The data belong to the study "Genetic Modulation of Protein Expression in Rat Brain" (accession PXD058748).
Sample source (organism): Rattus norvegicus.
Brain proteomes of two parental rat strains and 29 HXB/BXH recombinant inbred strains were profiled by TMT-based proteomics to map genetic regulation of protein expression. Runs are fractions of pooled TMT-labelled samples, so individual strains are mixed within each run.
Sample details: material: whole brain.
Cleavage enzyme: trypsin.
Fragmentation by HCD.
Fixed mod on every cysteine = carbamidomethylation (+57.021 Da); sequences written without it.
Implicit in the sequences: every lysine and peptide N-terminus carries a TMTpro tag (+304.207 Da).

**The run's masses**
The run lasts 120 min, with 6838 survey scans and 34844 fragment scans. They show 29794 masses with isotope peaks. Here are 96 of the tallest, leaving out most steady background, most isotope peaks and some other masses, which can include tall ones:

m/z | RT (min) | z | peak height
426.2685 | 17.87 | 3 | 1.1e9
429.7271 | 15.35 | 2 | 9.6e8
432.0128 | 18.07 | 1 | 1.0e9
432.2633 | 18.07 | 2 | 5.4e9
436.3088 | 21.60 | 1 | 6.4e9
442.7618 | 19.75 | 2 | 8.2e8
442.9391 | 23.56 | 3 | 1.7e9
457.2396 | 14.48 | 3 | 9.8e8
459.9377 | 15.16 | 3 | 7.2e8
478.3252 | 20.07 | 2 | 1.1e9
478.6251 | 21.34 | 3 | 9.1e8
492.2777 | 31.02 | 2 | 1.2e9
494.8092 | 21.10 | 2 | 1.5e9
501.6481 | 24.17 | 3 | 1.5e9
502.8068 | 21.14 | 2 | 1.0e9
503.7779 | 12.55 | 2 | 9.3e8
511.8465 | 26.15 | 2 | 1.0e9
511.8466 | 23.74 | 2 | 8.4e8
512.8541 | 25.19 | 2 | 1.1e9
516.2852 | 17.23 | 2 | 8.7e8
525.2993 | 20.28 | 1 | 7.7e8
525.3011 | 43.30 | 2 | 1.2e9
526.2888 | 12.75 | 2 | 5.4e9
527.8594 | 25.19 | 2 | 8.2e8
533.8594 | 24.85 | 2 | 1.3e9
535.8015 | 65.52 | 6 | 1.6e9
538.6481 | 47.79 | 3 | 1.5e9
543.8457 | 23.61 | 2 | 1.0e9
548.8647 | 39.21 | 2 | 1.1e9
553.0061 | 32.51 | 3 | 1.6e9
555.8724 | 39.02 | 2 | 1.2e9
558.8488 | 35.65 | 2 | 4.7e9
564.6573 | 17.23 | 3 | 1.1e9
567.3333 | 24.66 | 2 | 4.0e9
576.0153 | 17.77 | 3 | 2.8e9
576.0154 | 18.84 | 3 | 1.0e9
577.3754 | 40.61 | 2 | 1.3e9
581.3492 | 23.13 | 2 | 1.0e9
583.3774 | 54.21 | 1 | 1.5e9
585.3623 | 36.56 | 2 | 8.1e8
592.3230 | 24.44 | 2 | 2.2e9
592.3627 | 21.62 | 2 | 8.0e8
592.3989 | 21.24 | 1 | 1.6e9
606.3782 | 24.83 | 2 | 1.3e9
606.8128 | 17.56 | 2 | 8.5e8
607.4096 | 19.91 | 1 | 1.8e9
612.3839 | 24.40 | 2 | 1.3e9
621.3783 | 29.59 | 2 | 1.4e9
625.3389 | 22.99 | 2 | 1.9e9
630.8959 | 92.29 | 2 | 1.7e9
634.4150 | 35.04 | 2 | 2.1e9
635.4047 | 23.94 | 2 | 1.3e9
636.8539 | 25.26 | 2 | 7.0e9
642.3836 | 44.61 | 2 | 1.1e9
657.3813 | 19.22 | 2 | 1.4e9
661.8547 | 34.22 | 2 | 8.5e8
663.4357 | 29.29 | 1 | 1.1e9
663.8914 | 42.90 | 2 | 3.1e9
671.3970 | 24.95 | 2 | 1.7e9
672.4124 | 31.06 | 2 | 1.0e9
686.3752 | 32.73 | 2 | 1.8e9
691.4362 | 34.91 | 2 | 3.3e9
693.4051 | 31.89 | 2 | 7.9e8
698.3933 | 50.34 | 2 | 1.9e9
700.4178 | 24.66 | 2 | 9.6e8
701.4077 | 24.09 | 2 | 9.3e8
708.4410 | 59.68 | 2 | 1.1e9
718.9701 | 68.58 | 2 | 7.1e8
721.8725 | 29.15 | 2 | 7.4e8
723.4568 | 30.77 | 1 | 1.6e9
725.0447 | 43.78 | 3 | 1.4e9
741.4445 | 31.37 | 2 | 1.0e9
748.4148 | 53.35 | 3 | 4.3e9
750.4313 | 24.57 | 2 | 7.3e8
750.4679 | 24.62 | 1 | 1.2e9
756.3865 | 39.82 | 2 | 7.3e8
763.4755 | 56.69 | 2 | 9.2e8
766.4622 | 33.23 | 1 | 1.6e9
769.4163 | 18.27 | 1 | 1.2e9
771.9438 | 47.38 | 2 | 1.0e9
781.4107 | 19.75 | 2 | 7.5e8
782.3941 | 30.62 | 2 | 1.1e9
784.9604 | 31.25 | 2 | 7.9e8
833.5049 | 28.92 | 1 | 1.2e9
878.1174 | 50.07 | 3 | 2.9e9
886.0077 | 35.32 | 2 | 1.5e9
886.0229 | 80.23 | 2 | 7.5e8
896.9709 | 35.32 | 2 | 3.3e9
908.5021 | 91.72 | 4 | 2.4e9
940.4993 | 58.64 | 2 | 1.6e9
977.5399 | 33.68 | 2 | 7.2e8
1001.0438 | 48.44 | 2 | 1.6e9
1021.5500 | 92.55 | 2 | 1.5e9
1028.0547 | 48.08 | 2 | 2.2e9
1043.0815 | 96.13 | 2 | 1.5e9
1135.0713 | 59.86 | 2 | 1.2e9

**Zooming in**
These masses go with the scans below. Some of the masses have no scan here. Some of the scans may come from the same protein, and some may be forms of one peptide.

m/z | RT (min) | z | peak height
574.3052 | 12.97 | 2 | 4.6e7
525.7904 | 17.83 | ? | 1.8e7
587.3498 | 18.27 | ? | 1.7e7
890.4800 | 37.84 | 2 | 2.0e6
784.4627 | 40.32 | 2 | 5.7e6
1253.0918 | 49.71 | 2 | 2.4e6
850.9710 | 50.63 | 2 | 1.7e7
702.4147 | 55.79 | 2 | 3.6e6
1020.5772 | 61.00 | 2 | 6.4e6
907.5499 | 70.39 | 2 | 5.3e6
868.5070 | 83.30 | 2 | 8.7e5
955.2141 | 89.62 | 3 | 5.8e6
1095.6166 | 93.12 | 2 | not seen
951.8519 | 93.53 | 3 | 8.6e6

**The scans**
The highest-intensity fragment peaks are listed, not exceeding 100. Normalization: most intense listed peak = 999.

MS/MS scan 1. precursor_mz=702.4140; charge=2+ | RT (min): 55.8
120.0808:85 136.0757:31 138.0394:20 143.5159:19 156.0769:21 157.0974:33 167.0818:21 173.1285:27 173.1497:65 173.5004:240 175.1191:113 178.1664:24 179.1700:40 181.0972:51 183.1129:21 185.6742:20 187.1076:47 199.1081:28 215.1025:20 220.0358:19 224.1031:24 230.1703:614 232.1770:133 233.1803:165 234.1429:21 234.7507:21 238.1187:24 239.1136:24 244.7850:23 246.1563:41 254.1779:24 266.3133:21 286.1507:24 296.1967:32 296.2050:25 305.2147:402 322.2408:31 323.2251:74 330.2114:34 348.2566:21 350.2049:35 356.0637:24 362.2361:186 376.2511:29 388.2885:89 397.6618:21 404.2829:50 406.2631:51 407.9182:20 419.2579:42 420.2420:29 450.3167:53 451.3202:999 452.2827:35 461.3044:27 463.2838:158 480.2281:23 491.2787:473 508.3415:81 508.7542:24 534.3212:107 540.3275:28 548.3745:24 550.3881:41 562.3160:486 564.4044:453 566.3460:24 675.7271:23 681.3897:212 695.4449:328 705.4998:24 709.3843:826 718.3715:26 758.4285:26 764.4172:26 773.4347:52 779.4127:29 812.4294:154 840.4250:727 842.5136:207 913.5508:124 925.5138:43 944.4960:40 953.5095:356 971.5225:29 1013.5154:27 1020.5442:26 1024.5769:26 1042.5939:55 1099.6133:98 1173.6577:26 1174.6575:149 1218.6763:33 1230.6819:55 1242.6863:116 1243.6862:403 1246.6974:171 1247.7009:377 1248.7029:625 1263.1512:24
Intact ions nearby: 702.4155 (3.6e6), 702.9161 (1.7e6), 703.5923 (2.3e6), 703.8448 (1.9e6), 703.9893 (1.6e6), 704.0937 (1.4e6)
Fragment annotation: 451.3202 (y1), 709.3843 (b4), 840.4250 (b5), 562.3160 (b3), 491.2787 (b2), 564.4044 (y2), 305.2147 (cleaved tag), 953.5095 (b6), 695.4449 (y3), 681.3897 (a4), 842.5136 (y4), 362.2361 (b1), 463.2838 (a2), 812.4294 (a5), 913.5508 (y5), 534.3212 (a3), 120.0808 (imm(F)), 1042.5939 (y6), 925.5138 (a6), 1024.5769 (y6-H2O)
Match: GEAFMLK
Assignment confidence: firm, 99%

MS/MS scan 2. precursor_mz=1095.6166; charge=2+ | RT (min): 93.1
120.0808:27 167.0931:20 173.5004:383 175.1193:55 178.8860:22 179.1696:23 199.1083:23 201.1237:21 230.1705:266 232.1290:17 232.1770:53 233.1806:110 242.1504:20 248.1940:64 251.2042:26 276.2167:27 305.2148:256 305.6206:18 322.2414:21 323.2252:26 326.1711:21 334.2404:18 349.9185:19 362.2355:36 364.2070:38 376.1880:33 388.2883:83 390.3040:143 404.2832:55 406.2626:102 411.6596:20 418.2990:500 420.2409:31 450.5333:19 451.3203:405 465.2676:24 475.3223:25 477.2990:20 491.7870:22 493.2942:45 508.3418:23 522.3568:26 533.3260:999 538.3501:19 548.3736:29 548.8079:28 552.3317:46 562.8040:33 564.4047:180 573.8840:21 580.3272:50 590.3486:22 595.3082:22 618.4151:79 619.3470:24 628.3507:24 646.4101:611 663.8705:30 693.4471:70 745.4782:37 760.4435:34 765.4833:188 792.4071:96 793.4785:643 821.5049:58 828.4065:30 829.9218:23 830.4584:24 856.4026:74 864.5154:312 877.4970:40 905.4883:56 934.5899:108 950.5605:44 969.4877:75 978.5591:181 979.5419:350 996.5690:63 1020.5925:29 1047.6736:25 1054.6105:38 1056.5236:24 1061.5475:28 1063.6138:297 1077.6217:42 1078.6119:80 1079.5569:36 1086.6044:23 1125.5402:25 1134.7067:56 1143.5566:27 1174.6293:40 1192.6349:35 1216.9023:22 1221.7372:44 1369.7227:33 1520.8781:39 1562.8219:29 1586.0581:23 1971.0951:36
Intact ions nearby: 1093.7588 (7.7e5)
Fragment annotation: 451.3203 (y1), 1063.6138 (precursor-CH4SO(2+)), 305.2148 (cleaved tag), 564.4047 (y2), 934.5899 (y5), 406.2626 (b1), 792.4071 (b5-CH4SO), 969.4877 (b6), 856.4026 (b5), 693.4471 (y3), 821.5049 (y4), 905.4883 (b6-CH4SO), 1134.7067 (y7), 580.3272 (b3), 552.3317 (a3), 493.2942 (b2), 1221.7372 (y8), 1079.5569 (b8-CH4SO), 1192.6349 (b9-CH4SO), 1369.7227 (b10), 828.4065 (a5), 1562.8219 (b12-CH4SO), 1143.5566 (b8), 1125.5402 (b8-H2O), 1047.6736 (y6), 1056.5236 (b7), 1086.6044 (precursor-H2O(2+))
Match: TSSM(ox)EISSILQELK
Assignment confidence: firm, 99%

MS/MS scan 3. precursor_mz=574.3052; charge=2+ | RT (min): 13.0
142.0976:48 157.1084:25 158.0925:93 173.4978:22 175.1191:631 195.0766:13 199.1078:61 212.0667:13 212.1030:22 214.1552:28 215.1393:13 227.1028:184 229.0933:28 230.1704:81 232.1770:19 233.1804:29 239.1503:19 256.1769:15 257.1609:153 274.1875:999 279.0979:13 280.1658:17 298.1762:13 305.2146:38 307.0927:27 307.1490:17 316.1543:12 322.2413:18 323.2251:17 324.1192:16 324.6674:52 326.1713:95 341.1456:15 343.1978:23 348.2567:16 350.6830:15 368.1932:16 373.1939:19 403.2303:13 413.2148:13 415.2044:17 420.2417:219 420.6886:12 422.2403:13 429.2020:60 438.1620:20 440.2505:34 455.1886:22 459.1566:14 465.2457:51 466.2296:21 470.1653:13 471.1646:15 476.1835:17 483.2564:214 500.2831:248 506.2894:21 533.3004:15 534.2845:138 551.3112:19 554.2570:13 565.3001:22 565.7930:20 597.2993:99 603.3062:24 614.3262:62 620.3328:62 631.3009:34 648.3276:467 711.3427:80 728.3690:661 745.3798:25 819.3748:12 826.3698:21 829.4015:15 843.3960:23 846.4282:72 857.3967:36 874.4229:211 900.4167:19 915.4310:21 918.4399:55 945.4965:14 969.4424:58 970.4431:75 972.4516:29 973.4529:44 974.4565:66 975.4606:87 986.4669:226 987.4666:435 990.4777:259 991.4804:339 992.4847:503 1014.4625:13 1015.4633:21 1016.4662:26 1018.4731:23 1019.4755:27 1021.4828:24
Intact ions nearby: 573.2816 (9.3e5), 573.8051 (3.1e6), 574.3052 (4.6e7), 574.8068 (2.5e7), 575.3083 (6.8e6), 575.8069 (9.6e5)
Fragment annotation: 274.1875 (y2), 728.3690 (y6), 175.1191 (y1), 648.3276 (b3), 500.2831 (y4), 420.2417 (b1), 483.2564 (y4-NH3), 874.4229 (b5), 227.1028 (int PE), 257.1609 (y2-NH3), 534.2845 (b2), 597.2993 (y5-NH3), 326.1713 (int PEV), 158.0925 (y1-NH3), 711.3427 (y6-NH3), 846.4282 (a5), 620.3328 (a3), 614.3262 (y5), 199.1078 (int PE-CO), 305.2146 (cleaved tag), 857.3967 (b5-NH3), 631.3009 (b3-NH3), 229.0933 (int NN), 157.1084 (y1-H2O), 745.3798 (b4), 565.3001 (precursor-H2O(2+)), 212.1030 (int NP), 455.1886 (int NNPE), 506.2894 (a2), 565.7930 (precursor-NH3(2+)), 256.1769 (y2-H2O), 341.1456 (int NPE), 403.2303 (y3)
Match: DNNPEVR
Assignment confidence: firm, 99%

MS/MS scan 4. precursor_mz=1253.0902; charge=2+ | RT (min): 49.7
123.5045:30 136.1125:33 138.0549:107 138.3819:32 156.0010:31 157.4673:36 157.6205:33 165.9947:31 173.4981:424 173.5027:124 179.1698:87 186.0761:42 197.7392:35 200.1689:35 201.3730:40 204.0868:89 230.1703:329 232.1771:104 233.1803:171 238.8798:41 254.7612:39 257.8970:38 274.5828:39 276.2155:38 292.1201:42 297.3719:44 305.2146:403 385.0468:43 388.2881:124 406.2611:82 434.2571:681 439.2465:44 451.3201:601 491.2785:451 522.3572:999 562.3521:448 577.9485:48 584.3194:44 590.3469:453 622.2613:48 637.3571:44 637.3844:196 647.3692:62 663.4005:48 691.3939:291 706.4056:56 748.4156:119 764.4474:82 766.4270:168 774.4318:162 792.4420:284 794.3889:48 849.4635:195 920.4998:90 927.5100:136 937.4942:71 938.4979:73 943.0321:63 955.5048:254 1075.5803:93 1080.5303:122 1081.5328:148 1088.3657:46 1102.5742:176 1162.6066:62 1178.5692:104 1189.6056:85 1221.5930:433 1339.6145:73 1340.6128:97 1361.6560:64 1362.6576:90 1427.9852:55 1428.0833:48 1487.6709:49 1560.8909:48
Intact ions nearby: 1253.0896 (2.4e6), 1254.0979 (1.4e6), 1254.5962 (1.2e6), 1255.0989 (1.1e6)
Fragment annotation: 522.3572 (y2), 434.2571 (b1), 451.3201 (y1), 590.3469 (b3), 491.2785 (b2), 562.3521 (a3), 305.2146 (cleaved tag), 691.3939 (b4), 792.4420 (b5), 955.5048 (b6), 637.3844 (y3), 849.4635 (y5-CH4SO), 1102.5742 (b7), 766.4270 (y4), 774.4318 (b5-H2O), 1081.5328 (y7-CH4SO+i), 927.5100 (a6), 1080.5303 (y7-CH4SO), 748.4156 (y4-H2O), 1340.6128 (y10-CH4SO+i), 920.4998 (y6-CH4SO), 1362.6576 (b10+i), 1189.6056 (b8), 406.2611 (a1), 764.4474 (a5), 1339.6145 (y10-CH4SO), 938.4979 (b6-H2O+i), 937.4942 (b6-H2O), 1361.6560 (b10), 663.4005 (a4)
Match: EGVTTYFSGDCAM(ox)EDAK
Assignment confidence: firm, 99%

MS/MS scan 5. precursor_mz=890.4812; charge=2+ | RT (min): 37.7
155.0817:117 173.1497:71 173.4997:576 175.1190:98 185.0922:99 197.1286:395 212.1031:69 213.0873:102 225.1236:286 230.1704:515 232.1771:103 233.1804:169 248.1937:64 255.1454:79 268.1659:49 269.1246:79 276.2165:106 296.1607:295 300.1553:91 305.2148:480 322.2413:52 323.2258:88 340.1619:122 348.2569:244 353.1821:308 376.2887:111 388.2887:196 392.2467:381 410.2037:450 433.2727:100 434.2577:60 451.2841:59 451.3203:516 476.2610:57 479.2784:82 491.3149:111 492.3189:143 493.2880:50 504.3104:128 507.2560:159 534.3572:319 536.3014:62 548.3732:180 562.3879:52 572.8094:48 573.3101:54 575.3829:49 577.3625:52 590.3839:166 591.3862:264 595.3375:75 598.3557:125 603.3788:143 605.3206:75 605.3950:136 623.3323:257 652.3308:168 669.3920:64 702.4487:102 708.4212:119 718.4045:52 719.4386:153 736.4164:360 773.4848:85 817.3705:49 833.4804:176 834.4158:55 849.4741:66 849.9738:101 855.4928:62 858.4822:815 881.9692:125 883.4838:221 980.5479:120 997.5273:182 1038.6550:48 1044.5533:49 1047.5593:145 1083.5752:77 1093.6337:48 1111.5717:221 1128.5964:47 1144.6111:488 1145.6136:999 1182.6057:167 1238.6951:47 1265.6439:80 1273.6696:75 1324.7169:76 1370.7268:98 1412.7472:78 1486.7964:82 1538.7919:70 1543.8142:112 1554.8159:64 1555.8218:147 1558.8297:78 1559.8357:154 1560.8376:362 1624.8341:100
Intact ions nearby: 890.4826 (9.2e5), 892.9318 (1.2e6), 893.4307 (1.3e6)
Fragment annotation: 858.4822 (precursor-CH4SO(2+)), 451.3203 (y1), 305.2148 (cleaved tag), 392.2467 (b1), 736.4164 (b5), 534.3572 (y2-CH4SO), 623.3323 (b4), 883.4838 (b6), 1111.5717 (b8), 997.5273 (b7), 833.4804 (y5-CH4SO), 1182.6057 (b9), 719.4386 (y4-CH4SO), 605.3950 (y3-CH4SO), 598.3557 (y2), 881.9692 (precursor-NH3(2+)), 980.5479 (y6-CH4SO), 708.4212 (a5), 479.2784 (b2), 1265.6439 (b10-CH4SO), 1083.5752 (a8), 1324.7169 (y10-CH4SO), 595.3375 (a4), 605.3206 (b4-H2O), 669.3920 (y3), 855.4928 (a6), 536.3014 (b3), 451.2841 (a2), 718.4045 (b5-H2O), 1044.5533 (y6), 1093.6337 (y7-CH4SO)
Match: SSGSLFNNAM(ox)K
Assignment confidence: firm, 99%

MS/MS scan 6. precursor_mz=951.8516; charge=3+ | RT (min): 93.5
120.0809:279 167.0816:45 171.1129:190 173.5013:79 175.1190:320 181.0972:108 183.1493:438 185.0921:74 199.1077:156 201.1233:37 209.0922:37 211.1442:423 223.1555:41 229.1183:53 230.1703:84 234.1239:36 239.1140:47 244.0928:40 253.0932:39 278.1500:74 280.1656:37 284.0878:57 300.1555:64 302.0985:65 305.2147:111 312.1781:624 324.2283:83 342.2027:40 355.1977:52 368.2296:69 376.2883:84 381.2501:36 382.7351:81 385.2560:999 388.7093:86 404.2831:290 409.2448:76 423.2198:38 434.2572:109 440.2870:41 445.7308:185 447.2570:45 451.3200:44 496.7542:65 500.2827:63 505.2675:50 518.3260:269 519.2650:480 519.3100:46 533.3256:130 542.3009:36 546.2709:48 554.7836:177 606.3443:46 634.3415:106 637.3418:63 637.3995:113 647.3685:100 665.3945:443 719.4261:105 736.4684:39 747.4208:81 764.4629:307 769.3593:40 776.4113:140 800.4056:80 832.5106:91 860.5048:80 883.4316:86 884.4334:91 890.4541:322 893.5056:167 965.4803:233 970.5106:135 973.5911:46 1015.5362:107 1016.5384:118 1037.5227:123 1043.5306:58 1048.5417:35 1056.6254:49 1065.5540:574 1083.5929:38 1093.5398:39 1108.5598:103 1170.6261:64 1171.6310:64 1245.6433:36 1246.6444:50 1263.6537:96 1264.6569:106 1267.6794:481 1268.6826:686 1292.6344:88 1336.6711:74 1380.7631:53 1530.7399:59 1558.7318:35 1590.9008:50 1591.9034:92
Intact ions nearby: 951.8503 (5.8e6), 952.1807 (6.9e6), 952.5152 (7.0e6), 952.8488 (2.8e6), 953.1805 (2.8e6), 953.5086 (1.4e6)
Fragment annotation: 385.2560 (y3), 1268.6826 (y11+i), 1065.5540 (b7), 1267.6794 (y11), 665.3945 (b3), 175.1190 (y1), 764.4629 (b4), 404.2831 (b1), 120.0809 (imm(F)), 518.3260 (b2), 893.5056 (b5), 970.5106 (y8), 637.3995 (a3), 305.2147 (cleaved tag), 1264.6569 (b9+i), 634.3415 (y11(2+)), 1263.6537 (b9), 1591.9034 (y14+i), 376.2883 (a1), 324.2283 (int PLL), 747.4208 (y13(2+)), 800.4056 (y6), 409.2448 (int PTPL), 368.2296 (y3-NH3), 302.0985 (int EGD), 1171.6310 (y10+i), 1170.6261 (y10), 500.2827 (y4), 637.3418 (y5), 284.0878 (int EGD-H2O), 1380.7631 (y12), 355.1977 (int PSLG), 1590.9008 (y14), 1246.6444 (b9-H2O+i), 447.2570 (int LGLY), 736.4684 (a4), 1083.5929 (y9), 1245.6433 (b9-H2O), 542.3009 (y9(2+))
Match: VNFVEGDPTPLLPSLGLYHDPLR
Assignment confidence: firm, 99%
Looks chimeric with: EVNENFAIDLIAQQPVNEVDHR, 3+, precursor 952.16. Ions: 312.1781 (y2), 533.3256 (b2), 647.3685 (b3), 769.3593 (y6), 776.4113 (b4), 890.4541 (b5), 965.4803 (y8), 1037.5227 (b6), 1093.5398 (y9), 1108.5598 (b7), 1292.6344 (y11), 1336.6711 (b9)

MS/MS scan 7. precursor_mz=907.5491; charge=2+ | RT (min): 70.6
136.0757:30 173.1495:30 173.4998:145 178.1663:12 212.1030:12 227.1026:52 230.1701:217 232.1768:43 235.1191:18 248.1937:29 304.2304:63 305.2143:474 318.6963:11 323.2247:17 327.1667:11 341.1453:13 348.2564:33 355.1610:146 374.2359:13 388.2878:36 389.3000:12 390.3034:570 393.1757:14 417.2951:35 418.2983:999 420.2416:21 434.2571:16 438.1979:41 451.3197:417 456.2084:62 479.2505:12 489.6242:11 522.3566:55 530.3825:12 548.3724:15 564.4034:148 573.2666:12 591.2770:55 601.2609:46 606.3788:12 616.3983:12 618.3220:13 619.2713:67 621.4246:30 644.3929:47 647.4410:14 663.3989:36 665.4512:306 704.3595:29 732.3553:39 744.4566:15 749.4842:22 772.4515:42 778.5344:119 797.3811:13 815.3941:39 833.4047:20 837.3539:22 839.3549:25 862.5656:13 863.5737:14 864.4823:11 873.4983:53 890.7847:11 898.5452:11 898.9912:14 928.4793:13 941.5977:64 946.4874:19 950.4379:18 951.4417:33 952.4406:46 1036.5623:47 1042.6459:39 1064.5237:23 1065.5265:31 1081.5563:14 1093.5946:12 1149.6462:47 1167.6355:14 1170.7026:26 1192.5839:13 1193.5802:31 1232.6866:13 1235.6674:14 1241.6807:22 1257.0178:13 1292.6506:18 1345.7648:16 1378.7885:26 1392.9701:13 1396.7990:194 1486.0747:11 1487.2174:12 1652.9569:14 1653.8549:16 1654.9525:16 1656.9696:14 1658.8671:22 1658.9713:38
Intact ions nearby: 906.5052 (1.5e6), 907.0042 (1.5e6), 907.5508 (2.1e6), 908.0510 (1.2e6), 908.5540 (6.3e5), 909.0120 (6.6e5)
Fragment annotation: 418.2983 (b1), 390.3034 (a1), 305.2143 (cleaved tag), 451.3197 (y1), 665.4512 (y3), 1396.7990 (y9), 564.4034 (y2), 355.1610 (int PEQ), 778.5344 (y4), 619.2713 (int PEQTY), 941.5977 (y5), 456.2084 (int PEQT), 873.4983 (b5), 227.1026 (int PE), 1149.6462 (b7), 1036.5623 (b6), 644.3929 (b3), 772.4515 (b4), 1042.6459 (y6), 732.3553 (int PEQTYI), 136.0757 (imm(Y)), 1170.7026 (y7), 1378.7885 (y9-H2O), 1345.7648 (b9-H2O), 744.4566 (a4), 393.1757 (int QTY), 647.4410 (y3-H2O), 1232.6866 (b8-H2O), 616.3983 (a3), 479.2505 (int TYIT), 898.5452 (precursor-H2O(2+))
Match: IPEQTYITLK
Assignment confidence: firm, 99%

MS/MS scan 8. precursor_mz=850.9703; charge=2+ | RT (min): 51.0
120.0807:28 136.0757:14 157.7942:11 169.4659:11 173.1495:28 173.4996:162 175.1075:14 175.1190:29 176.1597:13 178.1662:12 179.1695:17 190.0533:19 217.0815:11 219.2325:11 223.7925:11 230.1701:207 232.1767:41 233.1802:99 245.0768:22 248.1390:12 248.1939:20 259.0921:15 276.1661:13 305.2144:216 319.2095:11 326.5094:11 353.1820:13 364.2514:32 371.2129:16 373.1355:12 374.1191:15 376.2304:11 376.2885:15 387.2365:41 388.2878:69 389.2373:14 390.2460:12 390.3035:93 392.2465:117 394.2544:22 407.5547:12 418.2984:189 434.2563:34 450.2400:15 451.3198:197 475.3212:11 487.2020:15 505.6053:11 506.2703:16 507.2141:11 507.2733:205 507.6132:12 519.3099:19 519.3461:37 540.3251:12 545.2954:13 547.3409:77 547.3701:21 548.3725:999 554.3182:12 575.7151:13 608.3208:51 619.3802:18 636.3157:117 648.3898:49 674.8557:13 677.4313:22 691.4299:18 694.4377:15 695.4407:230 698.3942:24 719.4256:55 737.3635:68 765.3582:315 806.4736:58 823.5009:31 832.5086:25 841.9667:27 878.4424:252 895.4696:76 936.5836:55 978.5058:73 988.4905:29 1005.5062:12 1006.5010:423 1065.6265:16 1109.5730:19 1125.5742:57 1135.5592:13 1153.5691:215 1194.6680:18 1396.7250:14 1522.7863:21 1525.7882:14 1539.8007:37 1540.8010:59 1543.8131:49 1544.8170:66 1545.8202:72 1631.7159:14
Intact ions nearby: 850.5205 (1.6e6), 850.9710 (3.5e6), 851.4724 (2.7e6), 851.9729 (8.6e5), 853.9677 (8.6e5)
Fragment annotation: 548.3725 (y2), 1006.5010 (b6), 765.3582 (b4), 878.4424 (b5), 695.4407 (y3), 305.2144 (cleaved tag), 1153.5691 (b7), 507.2733 (b2), 451.3198 (y1), 392.2465 (b1), 636.3157 (b3), 978.5058 (a6), 737.3635 (a4), 806.4736 (y4-NH3), 1125.5742 (a7), 936.5836 (y5), 608.3208 (a3), 364.2514 (a1), 823.5009 (y4), 988.4905 (b6-H2O), 120.0807 (imm(F)), 841.9667 (precursor-H2O(2+)), 677.4313 (y3-H2O), 245.0768 (int DE), 1194.6680 (y7), 1065.6265 (y6), 374.1191 (int DEE), 487.2020 (int DEEL), 259.0921 (int EE), 1135.5592 (b7-H2O), 217.0815 (int DE-CO)
Match: SDEELQFPK
Assignment confidence: firm, 99%

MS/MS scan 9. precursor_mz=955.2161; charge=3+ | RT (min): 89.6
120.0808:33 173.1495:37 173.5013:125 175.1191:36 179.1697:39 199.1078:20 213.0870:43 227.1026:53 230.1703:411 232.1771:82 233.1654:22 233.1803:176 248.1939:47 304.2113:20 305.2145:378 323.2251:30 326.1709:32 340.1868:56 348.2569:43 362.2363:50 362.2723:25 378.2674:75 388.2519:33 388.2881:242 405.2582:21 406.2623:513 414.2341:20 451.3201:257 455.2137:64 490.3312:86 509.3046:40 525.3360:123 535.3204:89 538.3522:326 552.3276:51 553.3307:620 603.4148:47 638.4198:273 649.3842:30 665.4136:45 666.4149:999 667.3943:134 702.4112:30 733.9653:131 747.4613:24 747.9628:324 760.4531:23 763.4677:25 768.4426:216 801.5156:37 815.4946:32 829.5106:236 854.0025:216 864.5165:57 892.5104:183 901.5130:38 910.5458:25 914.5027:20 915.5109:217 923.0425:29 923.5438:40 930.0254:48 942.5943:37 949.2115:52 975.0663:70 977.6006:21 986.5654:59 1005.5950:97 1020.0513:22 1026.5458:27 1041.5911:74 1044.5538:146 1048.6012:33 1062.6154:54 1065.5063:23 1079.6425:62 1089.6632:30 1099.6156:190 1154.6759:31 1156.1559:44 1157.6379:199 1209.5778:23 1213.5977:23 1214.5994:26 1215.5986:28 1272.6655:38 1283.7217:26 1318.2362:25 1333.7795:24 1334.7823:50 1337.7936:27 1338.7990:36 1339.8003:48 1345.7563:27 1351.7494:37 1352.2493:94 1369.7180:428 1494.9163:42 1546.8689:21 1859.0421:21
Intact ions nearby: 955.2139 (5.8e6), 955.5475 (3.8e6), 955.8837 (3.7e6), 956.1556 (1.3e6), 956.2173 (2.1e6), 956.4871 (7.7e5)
Fragment annotation: 666.4149 (b3), 553.3307 (b2), 406.2623 (b1), 1369.7180 (y9), 305.2145 (cleaved tag), 538.3522 (y2), 747.9628 (b8(2+)), 638.4198 (a3), 451.3201 (y1), 829.5106 (int PELGK), 915.5109 (y5), 768.4426 (y4), 854.0025 (b10(2+)), 1157.6379 (y7), 1099.6156 (y14(2+)), 892.5104 (b5), 1044.5538 (y6), 667.3943 (y3), 525.3360 (a2), 1005.5950 (b6), 535.3204 (b2-H2O), 490.3312 (int GK), 378.2674 (a1), 975.0663 (b12(2+)), 455.2137 (int PDIE), 986.5654 (y12(2+)), 864.5165 (a5), 340.1868 (int LPE), 1062.6154 (b7), 227.1026 (int PE), 949.2115 (precursor-H2O(3+)), 930.0254 (y11(2+)), 603.4148 (int LGK), 1156.1559 (y15(2+)), 213.0870 (int PD), 1494.9163 (b8), 1272.6655 (y8), 901.5130 (y10(2+)), 120.0808 (imm(F)), 1048.6012 (b13(2+)), 326.1709 (int PDI), 649.3842 (y3-H2O), 702.4112 (int GKPD), 1026.5458 (y6-H2O), 763.4677 (b4), 910.5458 (b11(2+)), 977.6006 (a6), 1859.0421 (y11), 199.1078 (int PE-CO)
Match: TFLPELGKPDIEFTESK
Assignment confidence: firm, 99%

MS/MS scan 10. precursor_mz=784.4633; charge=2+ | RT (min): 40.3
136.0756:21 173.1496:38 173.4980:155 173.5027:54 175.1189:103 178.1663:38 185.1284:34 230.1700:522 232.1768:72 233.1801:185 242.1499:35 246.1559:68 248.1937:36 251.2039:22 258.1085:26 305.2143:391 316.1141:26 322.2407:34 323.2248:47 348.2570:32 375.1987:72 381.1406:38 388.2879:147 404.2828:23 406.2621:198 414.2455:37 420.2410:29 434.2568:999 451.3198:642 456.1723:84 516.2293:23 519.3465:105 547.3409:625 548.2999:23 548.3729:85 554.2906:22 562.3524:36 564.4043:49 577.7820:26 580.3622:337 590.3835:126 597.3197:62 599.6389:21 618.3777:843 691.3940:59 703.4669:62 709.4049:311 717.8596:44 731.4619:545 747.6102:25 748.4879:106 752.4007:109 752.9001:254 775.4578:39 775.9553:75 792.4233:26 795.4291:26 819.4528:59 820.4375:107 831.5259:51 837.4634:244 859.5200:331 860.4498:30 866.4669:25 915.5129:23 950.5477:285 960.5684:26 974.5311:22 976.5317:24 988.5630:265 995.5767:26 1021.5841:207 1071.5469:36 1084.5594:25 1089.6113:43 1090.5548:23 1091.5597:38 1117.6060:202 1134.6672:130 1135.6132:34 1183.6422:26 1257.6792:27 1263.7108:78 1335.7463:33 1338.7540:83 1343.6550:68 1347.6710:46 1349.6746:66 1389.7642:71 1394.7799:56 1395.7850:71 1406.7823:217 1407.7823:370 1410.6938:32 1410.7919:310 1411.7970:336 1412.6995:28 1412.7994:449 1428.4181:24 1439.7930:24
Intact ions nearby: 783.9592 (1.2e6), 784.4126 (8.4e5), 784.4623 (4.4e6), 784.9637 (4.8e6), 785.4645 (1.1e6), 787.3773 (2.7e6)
Fragment annotation: 434.2568 (b1), 618.3777 (b3), 451.3198 (y1), 547.3409 (b2), 731.4619 (b4), 305.2143 (cleaved tag), 580.3622 (y2), 859.5200 (b5), 709.4049 (y3), 950.5477 (y5), 988.5630 (b6), 837.4634 (y4), 1021.5841 (y6), 1117.6060 (b7), 406.2621 (a1), 1134.6672 (y7), 590.3835 (a3), 820.4375 (y4-NH3), 519.3465 (a2), 775.9553 (precursor-NH3(2+)), 703.4669 (a4), 819.4528 (y4-H2O), 691.3940 (y3-H2O), 831.5259 (a5), 1089.6113 (a7), 775.4578 (precursor-H2O(2+)), 562.3524 (y2-H2O), 242.1499 (int LQ), 185.1284 (int LA), 258.1085 (int QE), 960.5684 (a6)
Match: ELALQEEK
Assignment confidence: tentative, 50%
Could also be: EIALQEEK [tentative, 50%]
Leucine and isoleucine cannot be told apart here.

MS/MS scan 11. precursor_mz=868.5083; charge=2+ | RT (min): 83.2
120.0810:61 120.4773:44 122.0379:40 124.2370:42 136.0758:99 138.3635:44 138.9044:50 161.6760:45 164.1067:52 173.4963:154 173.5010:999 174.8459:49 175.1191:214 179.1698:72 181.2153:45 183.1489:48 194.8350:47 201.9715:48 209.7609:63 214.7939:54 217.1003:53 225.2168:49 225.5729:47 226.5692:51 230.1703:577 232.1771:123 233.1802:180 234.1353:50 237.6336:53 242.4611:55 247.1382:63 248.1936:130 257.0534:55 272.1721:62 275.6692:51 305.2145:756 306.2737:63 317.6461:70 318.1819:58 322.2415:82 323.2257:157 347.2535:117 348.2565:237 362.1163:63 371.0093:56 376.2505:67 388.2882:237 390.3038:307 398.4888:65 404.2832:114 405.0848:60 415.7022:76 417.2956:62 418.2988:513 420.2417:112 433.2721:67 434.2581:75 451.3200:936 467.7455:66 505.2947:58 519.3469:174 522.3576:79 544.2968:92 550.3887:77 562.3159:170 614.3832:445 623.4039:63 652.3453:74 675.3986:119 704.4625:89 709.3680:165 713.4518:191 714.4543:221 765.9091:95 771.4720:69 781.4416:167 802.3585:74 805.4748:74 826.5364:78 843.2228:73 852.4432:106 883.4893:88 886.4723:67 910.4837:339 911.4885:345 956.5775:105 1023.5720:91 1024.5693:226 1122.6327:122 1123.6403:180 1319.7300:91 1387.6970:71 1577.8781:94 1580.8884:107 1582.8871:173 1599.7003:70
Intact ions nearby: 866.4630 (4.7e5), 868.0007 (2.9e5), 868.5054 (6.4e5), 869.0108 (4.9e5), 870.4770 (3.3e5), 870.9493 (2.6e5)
Fragment annotation: 451.3200 (y1), 305.2145 (cleaved tag), 418.2988 (b1), 614.3832 (y2), 911.4885 (b5+i), 910.4837 (b5), 390.3038 (a1), 713.4518 (y3), 519.3469 (b2), 781.4416 (b4), 1122.6327 (b7), 136.0758 (imm(Y)), 1023.5720 (b6), 826.5364 (y4), 120.0810 (imm(F))
Match: LTFDEIVYK
Assignment confidence: firm, 99%

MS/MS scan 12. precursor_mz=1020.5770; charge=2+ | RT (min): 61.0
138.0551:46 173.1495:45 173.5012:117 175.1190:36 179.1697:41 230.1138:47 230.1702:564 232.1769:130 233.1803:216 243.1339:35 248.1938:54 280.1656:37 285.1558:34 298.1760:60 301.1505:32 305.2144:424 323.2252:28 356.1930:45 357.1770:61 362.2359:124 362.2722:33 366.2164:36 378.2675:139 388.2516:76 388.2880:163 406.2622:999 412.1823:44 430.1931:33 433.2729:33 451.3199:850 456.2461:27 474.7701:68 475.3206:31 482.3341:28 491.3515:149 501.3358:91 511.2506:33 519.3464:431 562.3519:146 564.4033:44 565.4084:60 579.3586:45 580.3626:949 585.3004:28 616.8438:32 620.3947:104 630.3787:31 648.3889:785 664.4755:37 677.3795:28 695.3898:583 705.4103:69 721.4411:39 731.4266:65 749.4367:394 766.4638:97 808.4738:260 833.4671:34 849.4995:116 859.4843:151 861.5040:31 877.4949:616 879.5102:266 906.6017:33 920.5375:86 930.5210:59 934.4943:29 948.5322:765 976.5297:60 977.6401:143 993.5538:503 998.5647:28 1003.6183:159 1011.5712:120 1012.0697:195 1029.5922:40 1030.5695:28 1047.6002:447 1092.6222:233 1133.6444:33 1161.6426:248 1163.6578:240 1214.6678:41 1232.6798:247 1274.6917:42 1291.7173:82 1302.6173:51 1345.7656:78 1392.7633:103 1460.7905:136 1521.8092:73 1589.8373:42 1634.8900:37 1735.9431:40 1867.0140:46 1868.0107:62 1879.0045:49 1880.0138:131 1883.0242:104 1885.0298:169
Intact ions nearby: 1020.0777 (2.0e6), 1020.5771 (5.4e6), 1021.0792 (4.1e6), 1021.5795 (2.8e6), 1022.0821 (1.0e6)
Fragment annotation: 406.2622 (b1), 580.3626 (y2), 451.3199 (y1), 648.3889 (b3), 948.5322 (b6), 877.4949 (b5), 695.3898 (y3), 993.5538 (y6), 1047.6002 (b7), 519.3464 (b2), 305.2144 (cleaved tag), 749.4367 (b4), 879.5102 (y5), 808.4738 (y4), 1161.6426 (b8), 1232.6798 (b9), 1163.6578 (y8), 1092.6222 (y7), 1012.0697 (precursor-NH3(2+)), 859.4843 (b5-H2O), 491.3515 (a2), 562.3519 (y2-H2O), 378.2675 (a1), 1460.7905 (b11), 1011.5712 (precursor-H2O(2+)), 849.4995 (a5), 620.3947 (a3), 1392.7633 (y10), 501.3358 (b2-H2O), 920.5375 (a6), 1291.7173 (y9), 1345.7656 (b10), 1521.8092 (y11), 731.4266 (b4-H2O), 976.5297 (y6-NH3), 930.5210 (b6-H2O), 230.1138 (int TQ), 356.1930 (int AVNA), 1274.6917 (y9-NH3), 1589.8373 (b12), 1214.6678 (b9-H2O), 1029.5922 (b7-H2O), 721.4411 (a4), 1634.8900 (y12), 243.1339 (int IE), 285.1558 (int AVN), 430.1931 (int ETQA), 1133.6444 (a8), 301.1505 (int TQA), 630.3787 (b3-H2O), 861.5040 (y5-H2O), 1030.5695 (b7-NH3), 677.3795 (y3-H2O)
Match: TIETQAVNALDEK
Assignment confidence: firm, 99%

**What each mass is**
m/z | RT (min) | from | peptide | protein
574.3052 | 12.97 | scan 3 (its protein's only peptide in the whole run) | DNNPEVR | Ranbp6 (rests on one peptide)
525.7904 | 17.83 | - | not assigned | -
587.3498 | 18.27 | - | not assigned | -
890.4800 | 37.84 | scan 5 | SSGSLFNNAM(ox)K | Mug1 (or a close relative)
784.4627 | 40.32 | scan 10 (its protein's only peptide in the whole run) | ELALQEEK (I or L uncertain) | Stpg2 (rests on one peptide)
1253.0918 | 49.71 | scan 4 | EGVTTYFSGDCAM(ox)EDAK | Dpp3
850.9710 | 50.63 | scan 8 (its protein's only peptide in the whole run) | SDEELQFPK | Spire1 (rests on one peptide)
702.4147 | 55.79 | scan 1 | GEAFMLK | Mug1
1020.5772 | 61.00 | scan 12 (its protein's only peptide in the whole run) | TIETQAVNALDEK | Lztfl1 (rests on one peptide)
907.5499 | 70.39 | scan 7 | IPEQTYITLK | Cep170
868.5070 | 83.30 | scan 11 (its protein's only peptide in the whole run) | LTFDEIVYK | Dzip3 (rests on one peptide)
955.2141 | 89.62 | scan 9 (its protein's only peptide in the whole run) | TFLPELGKPDIEFTESK | Ncor2 (rests on one peptide)
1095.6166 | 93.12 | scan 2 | TSSM(ox)EISSILQELK | Cep170
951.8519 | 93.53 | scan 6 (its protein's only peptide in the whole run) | VNFVEGDPTPLLPSLGLYHDPLR | Kcnb1 (rests on one peptide)

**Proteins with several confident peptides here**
- Scans 1 and 5: 2 peptides of Murinoglobulin-1 (Mug1, Q03626). These scans cover residues 818-824 and 1095-1105 of its 1487 residues. 1 of the peptides could also come from a close relative.
- Scans 2 and 7: 2 peptides of Centrosomal protein 170 (Cep170, A0A0G2K315). These scans cover residues 73-82 and 1530-1543 of its 1650 residues.